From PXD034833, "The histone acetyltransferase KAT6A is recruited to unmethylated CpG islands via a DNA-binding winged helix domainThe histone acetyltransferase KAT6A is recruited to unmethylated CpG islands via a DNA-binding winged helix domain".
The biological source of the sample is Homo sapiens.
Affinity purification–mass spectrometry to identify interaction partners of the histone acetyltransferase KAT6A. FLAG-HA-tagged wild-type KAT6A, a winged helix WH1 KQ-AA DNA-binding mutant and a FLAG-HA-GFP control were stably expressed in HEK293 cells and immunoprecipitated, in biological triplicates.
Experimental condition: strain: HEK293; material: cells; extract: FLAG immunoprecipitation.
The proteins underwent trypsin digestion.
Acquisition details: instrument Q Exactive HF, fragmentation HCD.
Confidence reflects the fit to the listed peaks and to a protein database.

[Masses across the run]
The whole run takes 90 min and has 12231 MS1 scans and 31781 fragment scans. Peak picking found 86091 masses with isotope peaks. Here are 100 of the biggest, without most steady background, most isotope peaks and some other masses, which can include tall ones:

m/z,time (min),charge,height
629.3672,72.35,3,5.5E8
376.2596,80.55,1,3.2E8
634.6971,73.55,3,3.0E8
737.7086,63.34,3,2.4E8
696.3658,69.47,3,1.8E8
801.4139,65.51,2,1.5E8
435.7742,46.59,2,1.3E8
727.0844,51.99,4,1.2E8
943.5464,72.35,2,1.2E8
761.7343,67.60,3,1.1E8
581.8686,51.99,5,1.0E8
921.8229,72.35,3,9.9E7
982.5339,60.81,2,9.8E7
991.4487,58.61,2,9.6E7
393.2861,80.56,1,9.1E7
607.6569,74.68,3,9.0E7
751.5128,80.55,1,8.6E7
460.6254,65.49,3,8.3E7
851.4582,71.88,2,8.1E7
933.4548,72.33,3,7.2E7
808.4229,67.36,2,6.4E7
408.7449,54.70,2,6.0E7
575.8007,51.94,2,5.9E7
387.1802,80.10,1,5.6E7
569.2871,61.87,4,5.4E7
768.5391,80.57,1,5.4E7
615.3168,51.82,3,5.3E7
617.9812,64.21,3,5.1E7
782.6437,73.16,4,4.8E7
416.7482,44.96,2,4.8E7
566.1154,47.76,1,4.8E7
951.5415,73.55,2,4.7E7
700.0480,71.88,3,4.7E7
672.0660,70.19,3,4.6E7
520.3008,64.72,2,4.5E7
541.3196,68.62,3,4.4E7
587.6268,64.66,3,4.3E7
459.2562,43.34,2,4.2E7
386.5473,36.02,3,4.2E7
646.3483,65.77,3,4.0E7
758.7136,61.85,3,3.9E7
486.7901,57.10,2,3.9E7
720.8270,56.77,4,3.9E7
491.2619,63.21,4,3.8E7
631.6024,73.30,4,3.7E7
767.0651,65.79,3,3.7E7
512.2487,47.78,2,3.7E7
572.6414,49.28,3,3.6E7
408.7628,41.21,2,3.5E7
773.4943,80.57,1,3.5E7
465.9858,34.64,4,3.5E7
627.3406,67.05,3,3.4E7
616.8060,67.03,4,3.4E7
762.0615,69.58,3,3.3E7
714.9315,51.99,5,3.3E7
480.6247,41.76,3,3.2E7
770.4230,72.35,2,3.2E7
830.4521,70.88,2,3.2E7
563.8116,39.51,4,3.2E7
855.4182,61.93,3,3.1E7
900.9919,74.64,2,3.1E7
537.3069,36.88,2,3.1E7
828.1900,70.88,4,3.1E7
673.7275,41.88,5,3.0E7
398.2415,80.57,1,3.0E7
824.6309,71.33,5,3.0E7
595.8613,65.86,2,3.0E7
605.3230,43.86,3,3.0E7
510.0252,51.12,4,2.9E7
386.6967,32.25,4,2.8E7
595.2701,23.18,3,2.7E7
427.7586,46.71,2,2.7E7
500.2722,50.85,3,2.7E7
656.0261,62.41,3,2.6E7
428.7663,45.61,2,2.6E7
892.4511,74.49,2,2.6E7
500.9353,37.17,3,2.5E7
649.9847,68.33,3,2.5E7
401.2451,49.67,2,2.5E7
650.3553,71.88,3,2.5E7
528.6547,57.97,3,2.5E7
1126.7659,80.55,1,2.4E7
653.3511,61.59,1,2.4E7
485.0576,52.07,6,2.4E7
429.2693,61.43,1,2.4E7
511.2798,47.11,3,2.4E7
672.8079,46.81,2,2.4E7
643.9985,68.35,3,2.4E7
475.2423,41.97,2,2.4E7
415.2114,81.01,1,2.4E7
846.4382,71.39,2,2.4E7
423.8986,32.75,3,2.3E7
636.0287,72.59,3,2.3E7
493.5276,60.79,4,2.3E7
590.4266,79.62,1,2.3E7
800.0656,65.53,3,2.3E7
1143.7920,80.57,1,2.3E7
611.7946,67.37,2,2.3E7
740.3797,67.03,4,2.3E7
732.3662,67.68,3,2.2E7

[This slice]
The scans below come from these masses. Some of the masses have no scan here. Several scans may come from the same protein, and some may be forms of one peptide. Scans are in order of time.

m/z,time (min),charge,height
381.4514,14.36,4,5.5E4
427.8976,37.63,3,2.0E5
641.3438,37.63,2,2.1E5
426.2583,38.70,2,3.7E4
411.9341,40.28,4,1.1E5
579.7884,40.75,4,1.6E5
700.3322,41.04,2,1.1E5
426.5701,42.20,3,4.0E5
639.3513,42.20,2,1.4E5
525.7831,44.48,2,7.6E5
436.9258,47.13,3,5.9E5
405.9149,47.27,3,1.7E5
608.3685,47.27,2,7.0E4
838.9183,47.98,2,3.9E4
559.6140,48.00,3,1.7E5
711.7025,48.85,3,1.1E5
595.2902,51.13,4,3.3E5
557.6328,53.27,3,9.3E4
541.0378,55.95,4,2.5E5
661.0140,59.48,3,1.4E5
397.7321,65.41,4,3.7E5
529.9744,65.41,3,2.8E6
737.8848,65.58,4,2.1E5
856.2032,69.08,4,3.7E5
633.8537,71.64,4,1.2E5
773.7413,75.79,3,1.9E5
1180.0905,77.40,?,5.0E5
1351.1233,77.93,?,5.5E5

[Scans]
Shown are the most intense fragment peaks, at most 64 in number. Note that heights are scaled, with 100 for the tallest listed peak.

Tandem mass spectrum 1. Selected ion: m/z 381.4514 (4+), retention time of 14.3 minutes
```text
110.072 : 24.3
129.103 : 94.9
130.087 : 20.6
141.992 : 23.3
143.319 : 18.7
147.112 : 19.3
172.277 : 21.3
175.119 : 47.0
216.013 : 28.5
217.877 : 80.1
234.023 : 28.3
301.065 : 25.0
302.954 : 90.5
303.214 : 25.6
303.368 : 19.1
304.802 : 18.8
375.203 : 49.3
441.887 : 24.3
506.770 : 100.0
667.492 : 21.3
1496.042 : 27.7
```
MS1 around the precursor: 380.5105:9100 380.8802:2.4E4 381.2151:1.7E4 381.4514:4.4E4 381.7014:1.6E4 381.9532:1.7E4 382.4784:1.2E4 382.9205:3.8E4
Annotated peaks: no ion series assigned
Call: none found

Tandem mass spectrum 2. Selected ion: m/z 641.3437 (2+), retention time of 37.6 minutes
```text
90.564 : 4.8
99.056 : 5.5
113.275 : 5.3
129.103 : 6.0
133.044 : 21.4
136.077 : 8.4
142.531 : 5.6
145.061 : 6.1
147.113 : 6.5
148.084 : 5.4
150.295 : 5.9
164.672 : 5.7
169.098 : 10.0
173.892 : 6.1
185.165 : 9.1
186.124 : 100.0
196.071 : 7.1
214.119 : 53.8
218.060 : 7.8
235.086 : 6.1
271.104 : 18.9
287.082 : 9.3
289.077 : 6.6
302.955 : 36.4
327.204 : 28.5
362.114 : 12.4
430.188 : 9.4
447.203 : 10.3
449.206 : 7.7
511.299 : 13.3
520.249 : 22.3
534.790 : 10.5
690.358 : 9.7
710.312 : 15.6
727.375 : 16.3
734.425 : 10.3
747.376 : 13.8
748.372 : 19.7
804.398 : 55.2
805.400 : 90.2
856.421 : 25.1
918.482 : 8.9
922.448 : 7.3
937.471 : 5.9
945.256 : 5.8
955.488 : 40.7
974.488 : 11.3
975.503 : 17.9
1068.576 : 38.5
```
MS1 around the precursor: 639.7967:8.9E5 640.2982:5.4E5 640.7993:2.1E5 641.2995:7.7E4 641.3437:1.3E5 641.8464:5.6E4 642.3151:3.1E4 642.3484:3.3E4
Annotated peaks:
147.113  y(1) +K
511.299  y(4) +HQV
727.375  y(6) +SE
856.421  y(7) +E
955.488  y(8) +V
1068.576  y(9) +L
534.790  y(9)^2
214.119  b(2) +NV
327.204  b(3) +L
129.103  y(1)-H2O
937.471  y(8)-H2O
186.124  a(2)
Call: NVLVESEHQVK [secure]
From: Tyrosine-protein kinase JAK1 (JAK1, P23458)
Likely co-fragmented peptide: GSC[+57.0215]GIGGGIGGGSSR, 2+, precursor 639.80. Ions: b(2) 145.061, b(4) 362.114, y(6) 520.249, y(8) 690.358, y(9) 747.376, y(10) 804.398

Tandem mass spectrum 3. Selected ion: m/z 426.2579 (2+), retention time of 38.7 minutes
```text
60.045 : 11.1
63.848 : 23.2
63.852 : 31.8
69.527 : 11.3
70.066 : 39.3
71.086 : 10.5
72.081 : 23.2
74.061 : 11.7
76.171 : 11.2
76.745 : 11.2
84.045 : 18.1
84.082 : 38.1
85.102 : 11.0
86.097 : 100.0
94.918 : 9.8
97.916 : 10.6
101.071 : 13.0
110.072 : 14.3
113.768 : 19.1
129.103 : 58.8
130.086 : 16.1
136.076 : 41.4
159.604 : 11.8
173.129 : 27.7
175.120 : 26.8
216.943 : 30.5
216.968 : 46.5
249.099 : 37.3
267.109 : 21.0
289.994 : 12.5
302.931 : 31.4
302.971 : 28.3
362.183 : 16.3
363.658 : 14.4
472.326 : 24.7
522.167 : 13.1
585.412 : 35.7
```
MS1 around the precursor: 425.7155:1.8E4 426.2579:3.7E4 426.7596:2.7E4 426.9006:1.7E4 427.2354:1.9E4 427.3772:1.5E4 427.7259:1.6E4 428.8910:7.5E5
Annotated peaks:
175.120  y(1) +R
472.326  y(4) +LLA
585.412  y(5) +L
267.109  b(2) +EH
249.099  b(2)-H2O
362.183  b(3)-H2O
84.045  imm. E-H2O
86.097  imm. L/I
110.072  imm. H
Call: EHLLLAR [uncertain]
From: Elongation factor Tu, mitochondrial (TUFM, P49411), if the peptide is right

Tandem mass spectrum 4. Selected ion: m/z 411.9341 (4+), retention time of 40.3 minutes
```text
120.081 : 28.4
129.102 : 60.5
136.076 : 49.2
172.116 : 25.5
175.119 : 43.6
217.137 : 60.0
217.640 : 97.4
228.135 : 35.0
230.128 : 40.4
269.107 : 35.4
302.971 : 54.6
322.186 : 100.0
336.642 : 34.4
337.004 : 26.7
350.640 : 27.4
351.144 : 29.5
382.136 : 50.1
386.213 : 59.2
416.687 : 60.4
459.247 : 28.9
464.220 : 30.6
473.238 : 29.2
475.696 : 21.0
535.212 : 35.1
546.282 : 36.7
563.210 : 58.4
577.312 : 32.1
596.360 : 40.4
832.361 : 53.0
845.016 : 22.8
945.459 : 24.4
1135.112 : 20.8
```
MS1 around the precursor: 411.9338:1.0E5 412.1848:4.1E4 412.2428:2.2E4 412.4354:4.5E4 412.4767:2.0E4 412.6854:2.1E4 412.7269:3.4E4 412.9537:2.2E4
Annotated peaks:
175.119  y(1) +R
322.186  y(2) +F
459.247  y(3) +H
230.128  y(3)^2
546.282  y(4) +S
832.361  y(7) +DGN
416.687  y(7)^2
945.459  y(8) +L
473.238  y(8)^2
269.107  b(2) +HM
563.210  b(4) +MY
350.640  b(5)^2 +H
464.220  y(8)-H2O^2
382.136  b(3)-H2O
120.081  imm. F
136.076  imm. Y
Call: HMMYHLDGNSHFR [secure]
From: Zinc finger protein 644 (ZNF644, Q9H582)

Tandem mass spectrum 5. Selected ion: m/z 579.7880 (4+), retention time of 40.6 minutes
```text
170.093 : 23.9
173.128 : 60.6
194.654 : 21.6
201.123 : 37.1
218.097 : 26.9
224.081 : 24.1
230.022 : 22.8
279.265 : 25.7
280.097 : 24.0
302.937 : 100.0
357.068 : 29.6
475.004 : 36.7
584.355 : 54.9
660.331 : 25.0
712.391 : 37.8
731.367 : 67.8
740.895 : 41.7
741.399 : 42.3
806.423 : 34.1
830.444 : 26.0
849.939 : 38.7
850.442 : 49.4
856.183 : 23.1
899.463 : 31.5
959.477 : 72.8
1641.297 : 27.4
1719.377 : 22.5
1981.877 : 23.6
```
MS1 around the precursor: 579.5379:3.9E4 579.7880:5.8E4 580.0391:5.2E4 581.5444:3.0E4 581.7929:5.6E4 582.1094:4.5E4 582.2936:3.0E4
Annotated peaks:
584.355  y(5)
712.391  y(12)^2
740.895  y(13)^2 +G
806.423  y(14)^2 +M
849.939  y(15)^2 +S
899.463  y(16)^2 +V
218.097  a(2)
741.399  y(13)^2+i
850.442  y(15)^2+i
Call: NMSGQVSMGPAFIHHHPPKSR with an M+1 precursor [probable]
From: TGF-beta-activated kinase 1 and MAP3K7-binding protein 2 (TAB2, Q9NYJ8)

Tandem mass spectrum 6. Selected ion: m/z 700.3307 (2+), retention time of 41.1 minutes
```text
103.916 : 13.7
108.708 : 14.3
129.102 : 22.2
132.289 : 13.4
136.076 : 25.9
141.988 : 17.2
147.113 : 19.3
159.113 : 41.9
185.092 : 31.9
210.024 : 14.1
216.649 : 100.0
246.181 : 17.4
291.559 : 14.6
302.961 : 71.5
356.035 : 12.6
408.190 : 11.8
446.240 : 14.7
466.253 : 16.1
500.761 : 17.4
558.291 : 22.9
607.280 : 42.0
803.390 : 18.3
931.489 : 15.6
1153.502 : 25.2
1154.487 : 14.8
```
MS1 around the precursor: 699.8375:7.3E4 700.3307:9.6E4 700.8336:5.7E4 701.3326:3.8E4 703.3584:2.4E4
Annotated peaks:
147.113  y(1) +K
246.181  y(2) +V
607.280  y(5) +NSC[+57.0215]
1154.487  b(9)
129.102  y(1)-H2O
136.076  imm. Y
Call: KEYDEKNSC[+57.0215]VK [probable]
From: Putative ATP-dependent RNA helicase TDRD12 (TDRD12, Q587J7)

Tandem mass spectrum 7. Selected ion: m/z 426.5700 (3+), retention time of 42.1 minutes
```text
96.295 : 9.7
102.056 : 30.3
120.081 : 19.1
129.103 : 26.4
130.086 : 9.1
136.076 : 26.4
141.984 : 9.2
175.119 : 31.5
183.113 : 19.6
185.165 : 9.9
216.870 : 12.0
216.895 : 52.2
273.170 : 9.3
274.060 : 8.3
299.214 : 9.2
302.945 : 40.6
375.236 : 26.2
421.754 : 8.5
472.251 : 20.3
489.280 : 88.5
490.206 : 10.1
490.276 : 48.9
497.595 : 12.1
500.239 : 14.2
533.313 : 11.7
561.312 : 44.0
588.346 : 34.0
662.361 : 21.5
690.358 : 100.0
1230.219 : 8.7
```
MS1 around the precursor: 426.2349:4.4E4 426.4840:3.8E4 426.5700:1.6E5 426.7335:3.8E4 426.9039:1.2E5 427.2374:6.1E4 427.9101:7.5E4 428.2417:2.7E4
Annotated peaks:
175.119  y(1) +R
375.236  y(3) +SL
489.280  y(4) +N
588.346  y(5) +V
490.276  b(4)
561.312  b(5) +A
690.358  b(6) +E
472.251  y(4)-NH3
662.361  a(6)
102.056  imm. E
136.076  imm. Y
Call: ARVYAEVNSLR [secure]
From: Casein kinase II subunit alpha' (CSNK2A2, P19784)

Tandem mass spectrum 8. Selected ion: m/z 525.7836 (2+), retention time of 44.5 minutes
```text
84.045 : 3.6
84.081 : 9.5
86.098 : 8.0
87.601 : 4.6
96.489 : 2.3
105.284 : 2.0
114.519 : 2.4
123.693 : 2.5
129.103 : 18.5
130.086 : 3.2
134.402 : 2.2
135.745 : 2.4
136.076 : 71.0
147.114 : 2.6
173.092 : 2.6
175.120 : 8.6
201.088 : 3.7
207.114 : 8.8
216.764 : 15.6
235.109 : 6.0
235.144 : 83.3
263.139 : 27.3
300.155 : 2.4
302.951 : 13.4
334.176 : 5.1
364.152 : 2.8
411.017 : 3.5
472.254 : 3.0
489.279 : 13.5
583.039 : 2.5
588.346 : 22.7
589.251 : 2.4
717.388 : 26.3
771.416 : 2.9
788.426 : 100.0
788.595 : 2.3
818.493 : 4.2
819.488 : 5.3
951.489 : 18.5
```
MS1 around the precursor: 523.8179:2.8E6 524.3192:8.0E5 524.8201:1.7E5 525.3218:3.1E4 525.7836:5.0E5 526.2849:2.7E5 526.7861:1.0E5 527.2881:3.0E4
Compared with scan 7, the neutral mass is about 227.14 Da lighter. Shared peaks include that scan's y(1), y(4) and y(5). Moved by the same mass: that scan's b(4) to 263.139 (b(2) here), b(5) to 334.176 (b(3) here).
Annotated peaks:
175.120  y(1) +R
489.279  y(4) +NSL
588.346  y(5) +V
717.388  y(6) +E
788.426  y(7) +A
951.489  y(8) +Y
263.139  b(2) +VY
334.176  b(3) +A
472.254  y(4)-NH3
235.144  a(2)
173.092  internal AE-CO
201.088  internal AE
207.114  internal YA-CO
235.109  internal YA
300.155  internal AEV
364.152  internal YAE
84.045  imm. E-H2O
86.098  imm. L/I
136.076  imm. Y
Call: VYAEVNSLR [secure]
From: Casein kinase II subunit alpha' (CSNK2A2, P19784)

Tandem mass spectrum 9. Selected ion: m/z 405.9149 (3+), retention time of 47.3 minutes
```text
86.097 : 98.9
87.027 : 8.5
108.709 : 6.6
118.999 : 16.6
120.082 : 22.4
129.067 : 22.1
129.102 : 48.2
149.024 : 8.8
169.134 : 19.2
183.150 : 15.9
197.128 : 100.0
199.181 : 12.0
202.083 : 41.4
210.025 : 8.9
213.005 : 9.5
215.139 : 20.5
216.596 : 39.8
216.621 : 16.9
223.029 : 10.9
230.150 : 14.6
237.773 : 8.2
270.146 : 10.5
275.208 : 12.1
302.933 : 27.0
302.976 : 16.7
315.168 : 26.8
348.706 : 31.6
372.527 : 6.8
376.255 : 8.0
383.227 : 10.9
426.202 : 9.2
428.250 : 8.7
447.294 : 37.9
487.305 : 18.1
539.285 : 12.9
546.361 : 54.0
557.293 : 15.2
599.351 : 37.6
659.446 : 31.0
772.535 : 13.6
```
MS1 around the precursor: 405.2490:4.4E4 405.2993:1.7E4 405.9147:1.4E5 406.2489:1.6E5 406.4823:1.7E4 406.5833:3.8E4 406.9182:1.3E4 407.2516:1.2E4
Annotated peaks:
275.208  y(2) +KK
376.255  y(3) +T
447.294  y(4) +A
546.361  y(5) +V
659.446  y(6) +L
772.535  y(7) +L
487.305  y(9)^2 +SN
557.293  b(5)
129.102  y(1)-H2O
426.202  b(4)-H2O
539.285  b(5)-H2O
215.139  a(2)
315.168  internal ISN
428.250  internal ISNL
86.097  imm. L/I
Call: EISNLLVATKK [secure]
From: Tyrosine-protein kinase JAK1 (JAK1, P23458)

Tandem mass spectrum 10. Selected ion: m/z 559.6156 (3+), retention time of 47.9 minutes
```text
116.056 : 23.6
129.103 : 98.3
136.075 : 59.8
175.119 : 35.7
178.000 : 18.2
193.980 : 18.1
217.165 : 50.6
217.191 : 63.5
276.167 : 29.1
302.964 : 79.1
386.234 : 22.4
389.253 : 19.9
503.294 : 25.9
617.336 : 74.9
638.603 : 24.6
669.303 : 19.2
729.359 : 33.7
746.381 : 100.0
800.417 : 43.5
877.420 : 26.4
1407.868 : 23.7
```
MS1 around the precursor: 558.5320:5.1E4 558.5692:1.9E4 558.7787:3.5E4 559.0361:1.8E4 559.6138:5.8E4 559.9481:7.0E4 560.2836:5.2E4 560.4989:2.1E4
Annotated peaks:
175.119  y(1) +R
276.167  y(2) +T
389.253  y(3) +L
503.294  y(4) +N
617.336  y(5) +N
746.381  y(6) +E
877.420  y(7) +M
800.417  b(7)
729.359  y(6)-NH3
Call: LKSEVNEMENNLTR [secure]
From: TGF-beta-activated kinase 1 and MAP3K7-binding protein 2 (TAB2, Q9NYJ8)

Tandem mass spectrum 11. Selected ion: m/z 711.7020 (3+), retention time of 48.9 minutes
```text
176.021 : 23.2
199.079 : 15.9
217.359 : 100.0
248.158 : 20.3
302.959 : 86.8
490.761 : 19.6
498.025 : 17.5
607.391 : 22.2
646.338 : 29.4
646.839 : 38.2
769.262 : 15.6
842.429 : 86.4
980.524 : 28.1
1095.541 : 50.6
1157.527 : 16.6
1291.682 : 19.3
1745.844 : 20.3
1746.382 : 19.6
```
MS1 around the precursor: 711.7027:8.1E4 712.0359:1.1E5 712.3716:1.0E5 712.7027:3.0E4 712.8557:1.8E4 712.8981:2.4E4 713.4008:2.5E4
Annotated peaks:
248.158  y(2) +TK
980.524  y(9)
490.761  y(9)^2
1095.541  y(10) +D
1291.682  y(12) +PV
646.338  y(12)^2
842.429  b(7)
646.839  y(12)^2+i
Call: KNDILEEPVDSDSTKTLTK [uncertain]
From: Zinc finger protein 644 (ZNF644, Q9H582), if the peptide is right

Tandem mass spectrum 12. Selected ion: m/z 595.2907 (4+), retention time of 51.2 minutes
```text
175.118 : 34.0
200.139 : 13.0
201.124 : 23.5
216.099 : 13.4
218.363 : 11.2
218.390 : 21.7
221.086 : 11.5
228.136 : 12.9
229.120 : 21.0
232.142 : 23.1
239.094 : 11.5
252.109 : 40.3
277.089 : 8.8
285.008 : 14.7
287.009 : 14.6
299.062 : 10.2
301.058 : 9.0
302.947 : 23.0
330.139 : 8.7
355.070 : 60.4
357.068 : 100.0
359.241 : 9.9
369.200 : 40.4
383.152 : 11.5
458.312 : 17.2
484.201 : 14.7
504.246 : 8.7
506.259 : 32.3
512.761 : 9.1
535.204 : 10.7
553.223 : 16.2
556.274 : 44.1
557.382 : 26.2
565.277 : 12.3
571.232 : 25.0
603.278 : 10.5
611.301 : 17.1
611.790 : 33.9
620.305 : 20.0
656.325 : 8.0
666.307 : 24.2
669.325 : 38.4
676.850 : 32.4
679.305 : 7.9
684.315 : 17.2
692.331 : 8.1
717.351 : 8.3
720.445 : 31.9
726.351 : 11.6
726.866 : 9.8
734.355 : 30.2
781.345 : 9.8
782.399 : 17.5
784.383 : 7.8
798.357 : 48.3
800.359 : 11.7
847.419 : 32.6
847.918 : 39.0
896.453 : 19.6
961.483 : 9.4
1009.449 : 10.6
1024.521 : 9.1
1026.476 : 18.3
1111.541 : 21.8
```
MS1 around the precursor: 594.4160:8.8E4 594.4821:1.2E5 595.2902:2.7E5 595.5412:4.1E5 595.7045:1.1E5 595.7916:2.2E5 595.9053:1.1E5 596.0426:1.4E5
Annotated peaks:
175.118  y(1) +R
232.142  y(2) +G
369.200  y(3) +H
506.259  y(4) +H
669.325  y(5) +Y
782.399  y(6) +I
896.453  y(7) +N
1024.521  y(8) +Q
512.761  y(8)^2
1111.541  y(9) +S
556.274  y(9)^2
620.305  y(10)^2 +Q
676.850  y(11)^2 +L
734.355  y(12)^2 +D
847.918  y(14)^2 +NL
252.109  b(2) +NH
383.152  b(3) +M
484.201  b(4) +T
571.232  b(5) +S
684.315  b(6) +L
798.357  b(7) +N
1026.476  b(9) +LD
504.246  y(8)-NH3^2
611.301  y(10)-H2O^2
611.790  y(10)-NH3^2
553.223  b(5)-H2O
666.307  b(6)-H2O
781.345  b(7)-NH3
1009.449  b(9)-NH3
656.325  a(6)
200.139  internal LN-CO
201.124  internal SL
216.099  internal QS
228.136  internal LN
229.120  internal LD
330.139  internal SQN
Call: NHMTSLNLDLQSQNIYHHGR [secure]
From: TGF-beta-activated kinase 1 and MAP3K7-binding protein 2 (TAB2, Q9NYJ8)

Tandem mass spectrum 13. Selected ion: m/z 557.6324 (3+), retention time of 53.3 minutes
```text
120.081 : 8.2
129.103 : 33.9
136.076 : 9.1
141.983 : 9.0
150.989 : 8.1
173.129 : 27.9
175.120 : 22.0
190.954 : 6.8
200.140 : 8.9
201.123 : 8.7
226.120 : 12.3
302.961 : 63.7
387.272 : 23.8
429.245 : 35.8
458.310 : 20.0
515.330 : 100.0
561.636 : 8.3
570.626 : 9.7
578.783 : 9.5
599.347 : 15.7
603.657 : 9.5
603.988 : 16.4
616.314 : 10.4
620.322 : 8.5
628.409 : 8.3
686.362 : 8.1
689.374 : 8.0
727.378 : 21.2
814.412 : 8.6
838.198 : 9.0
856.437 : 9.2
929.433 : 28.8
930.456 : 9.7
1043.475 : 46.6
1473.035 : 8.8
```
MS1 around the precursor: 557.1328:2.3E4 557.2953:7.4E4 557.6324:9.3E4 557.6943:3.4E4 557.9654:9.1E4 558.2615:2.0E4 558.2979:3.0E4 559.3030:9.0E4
Annotated peaks:
175.120  y(1) +R
387.272  y(3) +LV
458.310  y(4) +A
515.330  y(5) +G
628.409  y(6) +L
429.245  y(8)^2 +DN
201.123  b(2) +SL
814.412  b(8)
929.433  b(9) +D
1043.475  b(10) +N
578.783  b(11)^2 +L
727.378  y(14)-NH3^2
173.129  a(2)
Call: SLERAEAGDNLGALVR [secure]
From: Elongation factor Tu, mitochondrial (TUFM, P49411)

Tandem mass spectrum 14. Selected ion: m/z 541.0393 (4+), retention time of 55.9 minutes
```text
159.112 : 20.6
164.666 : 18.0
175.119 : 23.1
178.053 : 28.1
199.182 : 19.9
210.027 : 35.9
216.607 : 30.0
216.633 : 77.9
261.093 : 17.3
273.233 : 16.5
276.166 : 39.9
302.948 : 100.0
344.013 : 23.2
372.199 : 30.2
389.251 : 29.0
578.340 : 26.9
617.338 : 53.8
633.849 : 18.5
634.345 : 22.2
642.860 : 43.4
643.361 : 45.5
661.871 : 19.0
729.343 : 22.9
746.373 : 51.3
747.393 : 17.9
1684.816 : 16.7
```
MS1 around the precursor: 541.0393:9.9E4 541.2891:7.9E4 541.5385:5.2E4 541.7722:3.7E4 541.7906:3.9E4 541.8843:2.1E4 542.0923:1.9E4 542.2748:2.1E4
Relative to scan 10, the neutral mass is about 484.30 Da heavier. Recurring here: that scan's y(1), y(2), y(3), y(5) and y(6).
Annotated peaks:
175.119  y(1) +R
276.166  y(2) +T
389.251  y(3) +L
617.338  y(5) +NN
746.373  y(6) +E
578.340  b(10)^2
642.860  b(11)^2 +E
729.343  y(6)-NH3
633.849  b(11)-H2O^2
634.345  b(11)-NH3^2
643.361  b(11)^2+i
Call: KLDKLKSEVNEMENNLTR [probable]
From: TGF-beta-activated kinase 1 and MAP3K7-binding protein 2 (TAB2, Q9NYJ8)

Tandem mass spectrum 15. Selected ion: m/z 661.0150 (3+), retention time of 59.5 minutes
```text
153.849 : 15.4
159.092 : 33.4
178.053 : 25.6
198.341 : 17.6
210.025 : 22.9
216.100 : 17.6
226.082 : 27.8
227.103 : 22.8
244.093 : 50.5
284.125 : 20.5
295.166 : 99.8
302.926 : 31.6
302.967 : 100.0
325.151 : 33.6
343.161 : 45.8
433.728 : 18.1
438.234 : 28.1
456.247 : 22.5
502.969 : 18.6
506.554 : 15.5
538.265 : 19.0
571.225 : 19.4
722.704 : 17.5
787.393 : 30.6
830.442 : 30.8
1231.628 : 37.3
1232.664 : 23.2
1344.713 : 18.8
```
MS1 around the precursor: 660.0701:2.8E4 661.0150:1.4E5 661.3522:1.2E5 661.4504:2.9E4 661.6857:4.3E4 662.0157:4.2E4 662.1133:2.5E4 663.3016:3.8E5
Annotated peaks:
295.166  y(2) +YL
244.093  b(2) +EN
343.161  b(3) +V
456.247  b(4) +L
787.393  b(14)^2
1344.713  y(12)-H2O
226.082  b(2)-H2O
325.151  b(3)-H2O
438.234  b(4)-H2O
216.100  a(2)
227.103  internal PE
284.125  internal PEG
Call: ENVLYKKQEGTPEGLYL [probable]
From: 26S proteasome regulatory subunit 4 (PSMC1, P62191)

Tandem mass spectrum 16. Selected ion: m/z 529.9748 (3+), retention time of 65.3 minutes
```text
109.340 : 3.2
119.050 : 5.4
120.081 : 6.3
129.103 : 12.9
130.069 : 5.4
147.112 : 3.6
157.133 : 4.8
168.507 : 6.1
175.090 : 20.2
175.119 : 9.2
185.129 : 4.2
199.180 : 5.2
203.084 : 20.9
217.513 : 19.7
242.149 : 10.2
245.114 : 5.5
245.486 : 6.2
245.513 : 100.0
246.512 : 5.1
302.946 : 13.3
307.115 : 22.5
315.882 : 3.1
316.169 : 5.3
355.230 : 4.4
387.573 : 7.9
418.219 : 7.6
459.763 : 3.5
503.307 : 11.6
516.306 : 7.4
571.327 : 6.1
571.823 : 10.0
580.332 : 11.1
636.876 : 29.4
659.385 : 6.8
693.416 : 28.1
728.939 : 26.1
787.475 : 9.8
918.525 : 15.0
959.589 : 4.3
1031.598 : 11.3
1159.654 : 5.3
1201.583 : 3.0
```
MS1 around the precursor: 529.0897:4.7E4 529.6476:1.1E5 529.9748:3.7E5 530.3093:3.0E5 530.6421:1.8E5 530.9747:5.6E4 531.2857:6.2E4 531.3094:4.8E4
Annotated peaks:
175.119  y(1) +R
659.385  y(5)
787.475  y(6) +K
918.525  y(7) +M
459.763  y(7)^2
1031.598  y(8) +I
516.306  y(8)^2
1159.654  y(9) +Q
580.332  y(9)^2
636.876  y(10)^2 +L
693.416  y(11)^2 +I
728.939  y(12)^2 +A
203.084  b(2) +MA
316.169  b(3) +I
571.327  y(9)-H2O^2
571.823  y(9)-NH3^2
175.090  a(2)
157.133  internal AI-CO
185.129  internal AI
242.149  internal LQ
Call: MAILQIMKELNKR [secure]
From: Transcription intermediary factor 1-beta (TRIM28, Q13263)

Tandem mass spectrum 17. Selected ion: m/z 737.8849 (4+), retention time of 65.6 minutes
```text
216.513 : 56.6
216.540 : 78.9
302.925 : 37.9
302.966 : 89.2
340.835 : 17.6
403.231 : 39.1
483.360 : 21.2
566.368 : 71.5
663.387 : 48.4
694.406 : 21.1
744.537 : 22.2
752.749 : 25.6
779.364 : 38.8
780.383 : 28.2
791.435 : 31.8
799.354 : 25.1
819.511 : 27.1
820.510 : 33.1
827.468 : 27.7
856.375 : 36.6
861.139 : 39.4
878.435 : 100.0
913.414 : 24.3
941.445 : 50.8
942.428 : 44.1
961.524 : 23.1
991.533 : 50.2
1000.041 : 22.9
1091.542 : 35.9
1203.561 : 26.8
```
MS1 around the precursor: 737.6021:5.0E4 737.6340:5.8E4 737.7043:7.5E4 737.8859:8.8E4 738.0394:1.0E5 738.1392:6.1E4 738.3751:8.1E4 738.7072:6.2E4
Annotated peaks:
566.368  y(5)
819.511  y(8) +GPV
799.354  b(14)^2
856.375  b(15)^2 +N
941.445  b(17)^2 +IG
820.510  y(8)+i
Call: GPHFNPSAIHNFYDNIGFVGPVPPKPK with an M+2 precursor [uncertain]
From: TGF-beta-activated kinase 1 and MAP3K7-binding protein 2 (TAB2, Q9NYJ8), if the peptide is right

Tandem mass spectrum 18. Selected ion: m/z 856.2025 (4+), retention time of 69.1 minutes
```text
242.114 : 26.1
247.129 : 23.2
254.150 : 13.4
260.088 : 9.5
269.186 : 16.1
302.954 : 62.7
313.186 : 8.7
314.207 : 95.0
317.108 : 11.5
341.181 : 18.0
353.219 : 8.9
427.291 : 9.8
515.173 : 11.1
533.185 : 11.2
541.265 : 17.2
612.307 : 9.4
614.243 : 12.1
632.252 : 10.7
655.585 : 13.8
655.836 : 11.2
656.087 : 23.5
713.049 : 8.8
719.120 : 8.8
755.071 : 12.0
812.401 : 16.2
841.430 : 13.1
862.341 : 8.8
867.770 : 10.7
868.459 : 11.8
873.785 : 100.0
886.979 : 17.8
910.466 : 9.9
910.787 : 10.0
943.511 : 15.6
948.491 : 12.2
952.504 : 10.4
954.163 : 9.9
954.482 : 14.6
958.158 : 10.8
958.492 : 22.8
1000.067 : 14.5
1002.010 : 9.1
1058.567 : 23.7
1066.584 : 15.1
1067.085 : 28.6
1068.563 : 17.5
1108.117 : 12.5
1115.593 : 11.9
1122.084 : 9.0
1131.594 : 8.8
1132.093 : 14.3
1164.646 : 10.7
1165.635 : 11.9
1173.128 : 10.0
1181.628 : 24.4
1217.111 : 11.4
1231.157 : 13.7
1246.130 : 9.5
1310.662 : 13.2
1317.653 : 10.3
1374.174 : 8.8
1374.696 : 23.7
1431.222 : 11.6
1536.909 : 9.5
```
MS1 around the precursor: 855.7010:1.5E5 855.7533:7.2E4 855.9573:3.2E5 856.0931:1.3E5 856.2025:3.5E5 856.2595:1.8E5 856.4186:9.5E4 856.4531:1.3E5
Annotated peaks:
247.129  y(2) +LD
1066.584  y(19)^2
1181.628  y(21)^2 +TE
1231.157  y(22)^2 +V
314.207  b(3) +SIL
427.291  b(4) +L
868.459  b(25)^3
954.163  b(27)^3 +QE
1058.567  b(30)^3 +TVL
260.088  internal SGD
317.108  internal GSGD
1067.085  y(19)^2+i
Call: SILLGSGDSEVTEPDHPVLASIKKEQETVLLD with an M+2 precursor [probable]
From: Zinc finger and BTB domain-containing protein 2 (ZBTB2, Q8N680)

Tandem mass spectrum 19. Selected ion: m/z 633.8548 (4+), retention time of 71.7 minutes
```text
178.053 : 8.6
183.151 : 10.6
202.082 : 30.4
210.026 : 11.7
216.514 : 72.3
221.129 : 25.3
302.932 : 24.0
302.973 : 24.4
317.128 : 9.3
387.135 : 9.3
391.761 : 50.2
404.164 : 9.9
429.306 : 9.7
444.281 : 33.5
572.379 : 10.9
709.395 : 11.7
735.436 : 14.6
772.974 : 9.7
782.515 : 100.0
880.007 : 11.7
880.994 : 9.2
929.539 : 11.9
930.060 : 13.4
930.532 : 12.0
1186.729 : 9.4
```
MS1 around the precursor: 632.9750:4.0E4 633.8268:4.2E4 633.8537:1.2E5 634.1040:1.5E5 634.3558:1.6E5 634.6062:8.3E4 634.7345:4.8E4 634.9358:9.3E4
Annotated peaks:
444.281  y(4)
572.379  y(5) +K
782.515  y(7) +PL
391.761  y(7)^2
1186.729  y(11)
772.974  y(14)^2 +KMV
880.007  y(16)^2 +DV
929.539  y(17)^2 +V
202.082  internal SN
317.128  internal NMA
404.164  internal ASNM
Call: SASNMAIVDVKMVSGFIPLKPTVK [probable]
From: Alpha-2-macroglobulin (A2M, P01023)

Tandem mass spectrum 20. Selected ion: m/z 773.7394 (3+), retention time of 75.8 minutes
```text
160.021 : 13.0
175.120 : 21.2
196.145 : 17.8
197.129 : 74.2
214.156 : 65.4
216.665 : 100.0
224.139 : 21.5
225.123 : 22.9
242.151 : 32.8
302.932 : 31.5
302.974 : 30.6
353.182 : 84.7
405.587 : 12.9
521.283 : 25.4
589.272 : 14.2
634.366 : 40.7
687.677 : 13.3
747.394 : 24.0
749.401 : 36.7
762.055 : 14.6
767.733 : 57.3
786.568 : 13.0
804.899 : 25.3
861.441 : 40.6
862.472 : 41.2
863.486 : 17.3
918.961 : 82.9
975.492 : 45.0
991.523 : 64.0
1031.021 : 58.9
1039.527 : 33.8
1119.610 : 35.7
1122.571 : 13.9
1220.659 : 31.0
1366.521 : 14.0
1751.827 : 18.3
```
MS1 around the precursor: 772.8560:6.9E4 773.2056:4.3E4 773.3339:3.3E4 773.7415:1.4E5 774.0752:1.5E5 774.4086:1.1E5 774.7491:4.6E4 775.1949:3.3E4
Annotated peaks:
175.120  y(1) +R
521.283  y(4) +FQA
634.366  y(5) +L
749.401  y(6) +D
862.472  y(7) +I
991.523  y(8) +E
1119.610  y(9) +K
1220.659  y(10) +T
747.394  y(12)^2 +C[+57.0215]L
804.899  y(13)^2 +D
861.441  y(14)^2 +I
918.961  y(15)^2 +D
975.492  y(16)^2 +I
1039.527  y(17)^2 +Q
242.151  b(2) +QL
1031.021  y(17)-NH3^2
224.139  b(2)-H2O
225.123  b(2)-NH3
353.182  b(3)-NH3
214.156  a(2)
767.733  prec-H2O^3
Call: QLQIDIDC[+57.0215]LTKEIDLFQAR [secure]
From: TGF-beta-activated kinase 1 and MAP3K7-binding protein 2 (TAB2, Q9NYJ8)

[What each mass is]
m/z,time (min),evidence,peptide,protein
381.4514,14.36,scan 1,unknown,-
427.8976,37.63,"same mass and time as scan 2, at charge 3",NVLVESEHQVK,JAK1
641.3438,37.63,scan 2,NVLVESEHQVK,JAK1
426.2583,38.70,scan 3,EHLLLAR (uncertain),"TUFM, if the peptide is right"
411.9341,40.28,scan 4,HMMYHLDGNSHFR,ZNF644
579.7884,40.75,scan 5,NMSGQVSMGPAFIHHHPPKSR with an M+1 precursor,TAB2
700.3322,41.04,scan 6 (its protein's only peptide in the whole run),KEYDEKNSC[+57.0215]VK,TDRD12 (rests on one peptide)
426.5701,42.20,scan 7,ARVYAEVNSLR,CSNK2A2
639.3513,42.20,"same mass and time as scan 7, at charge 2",ARVYAEVNSLR,CSNK2A2
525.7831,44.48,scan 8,VYAEVNSLR,CSNK2A2
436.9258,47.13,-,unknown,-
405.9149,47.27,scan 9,EISNLLVATKK,JAK1
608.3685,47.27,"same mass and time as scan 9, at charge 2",EISNLLVATKK,JAK1
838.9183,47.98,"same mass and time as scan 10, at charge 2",LKSEVNEMENNLTR,TAB2
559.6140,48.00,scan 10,LKSEVNEMENNLTR,TAB2
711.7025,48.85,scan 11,KNDILEEPVDSDSTKTLTK (uncertain),"ZNF644, if the peptide is right"
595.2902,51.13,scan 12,NHMTSLNLDLQSQNIYHHGR,TAB2
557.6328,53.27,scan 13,SLERAEAGDNLGALVR,TUFM
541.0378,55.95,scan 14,KLDKLKSEVNEMENNLTR,TAB2
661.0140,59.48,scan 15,ENVLYKKQEGTPEGLYL,PSMC1
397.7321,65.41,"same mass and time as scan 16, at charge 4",MAILQIMKELNKR,TRIM28
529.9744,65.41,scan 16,MAILQIMKELNKR,TRIM28
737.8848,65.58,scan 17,GPHFNPSAIHNFYDNIGFVGPVPPKPK with an M+2 precursor (uncertain),"TAB2, if the peptide is right"
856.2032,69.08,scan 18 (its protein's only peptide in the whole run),SILLGSGDSEVTEPDHPVLASIKKEQETVLLD with an M+2 precursor,ZBTB2 (rests on one peptide)
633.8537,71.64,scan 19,SASNMAIVDVKMVSGFIPLKPTVK,A2M
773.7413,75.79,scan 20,QLQIDIDC[+57.0215]LTKEIDLFQAR,TAB2
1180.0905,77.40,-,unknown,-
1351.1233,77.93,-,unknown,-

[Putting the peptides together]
- Scans 2 and 9: 2 peptides of Tyrosine-protein kinase JAK1 (JAK1, P23458). These scans cover residues 550-560 and 1008-1018 of its 1154 residues.
- Scans 5, 10, 12, 14 and 20: 5 peptides of TGF-beta-activated kinase 1 and MAP3K7-binding protein 2 (TAB2, Q9NYJ8). These scans cover residues 73-92, 421-441, 557-574 and 601-619 of its 693 residues. Scan 17 may belong here too.
- Scans 7 and 8: 2 peptides of Casein kinase II subunit alpha' (CSNK2A2, P19784). These scans cover residues 10-20 of its 350 residues.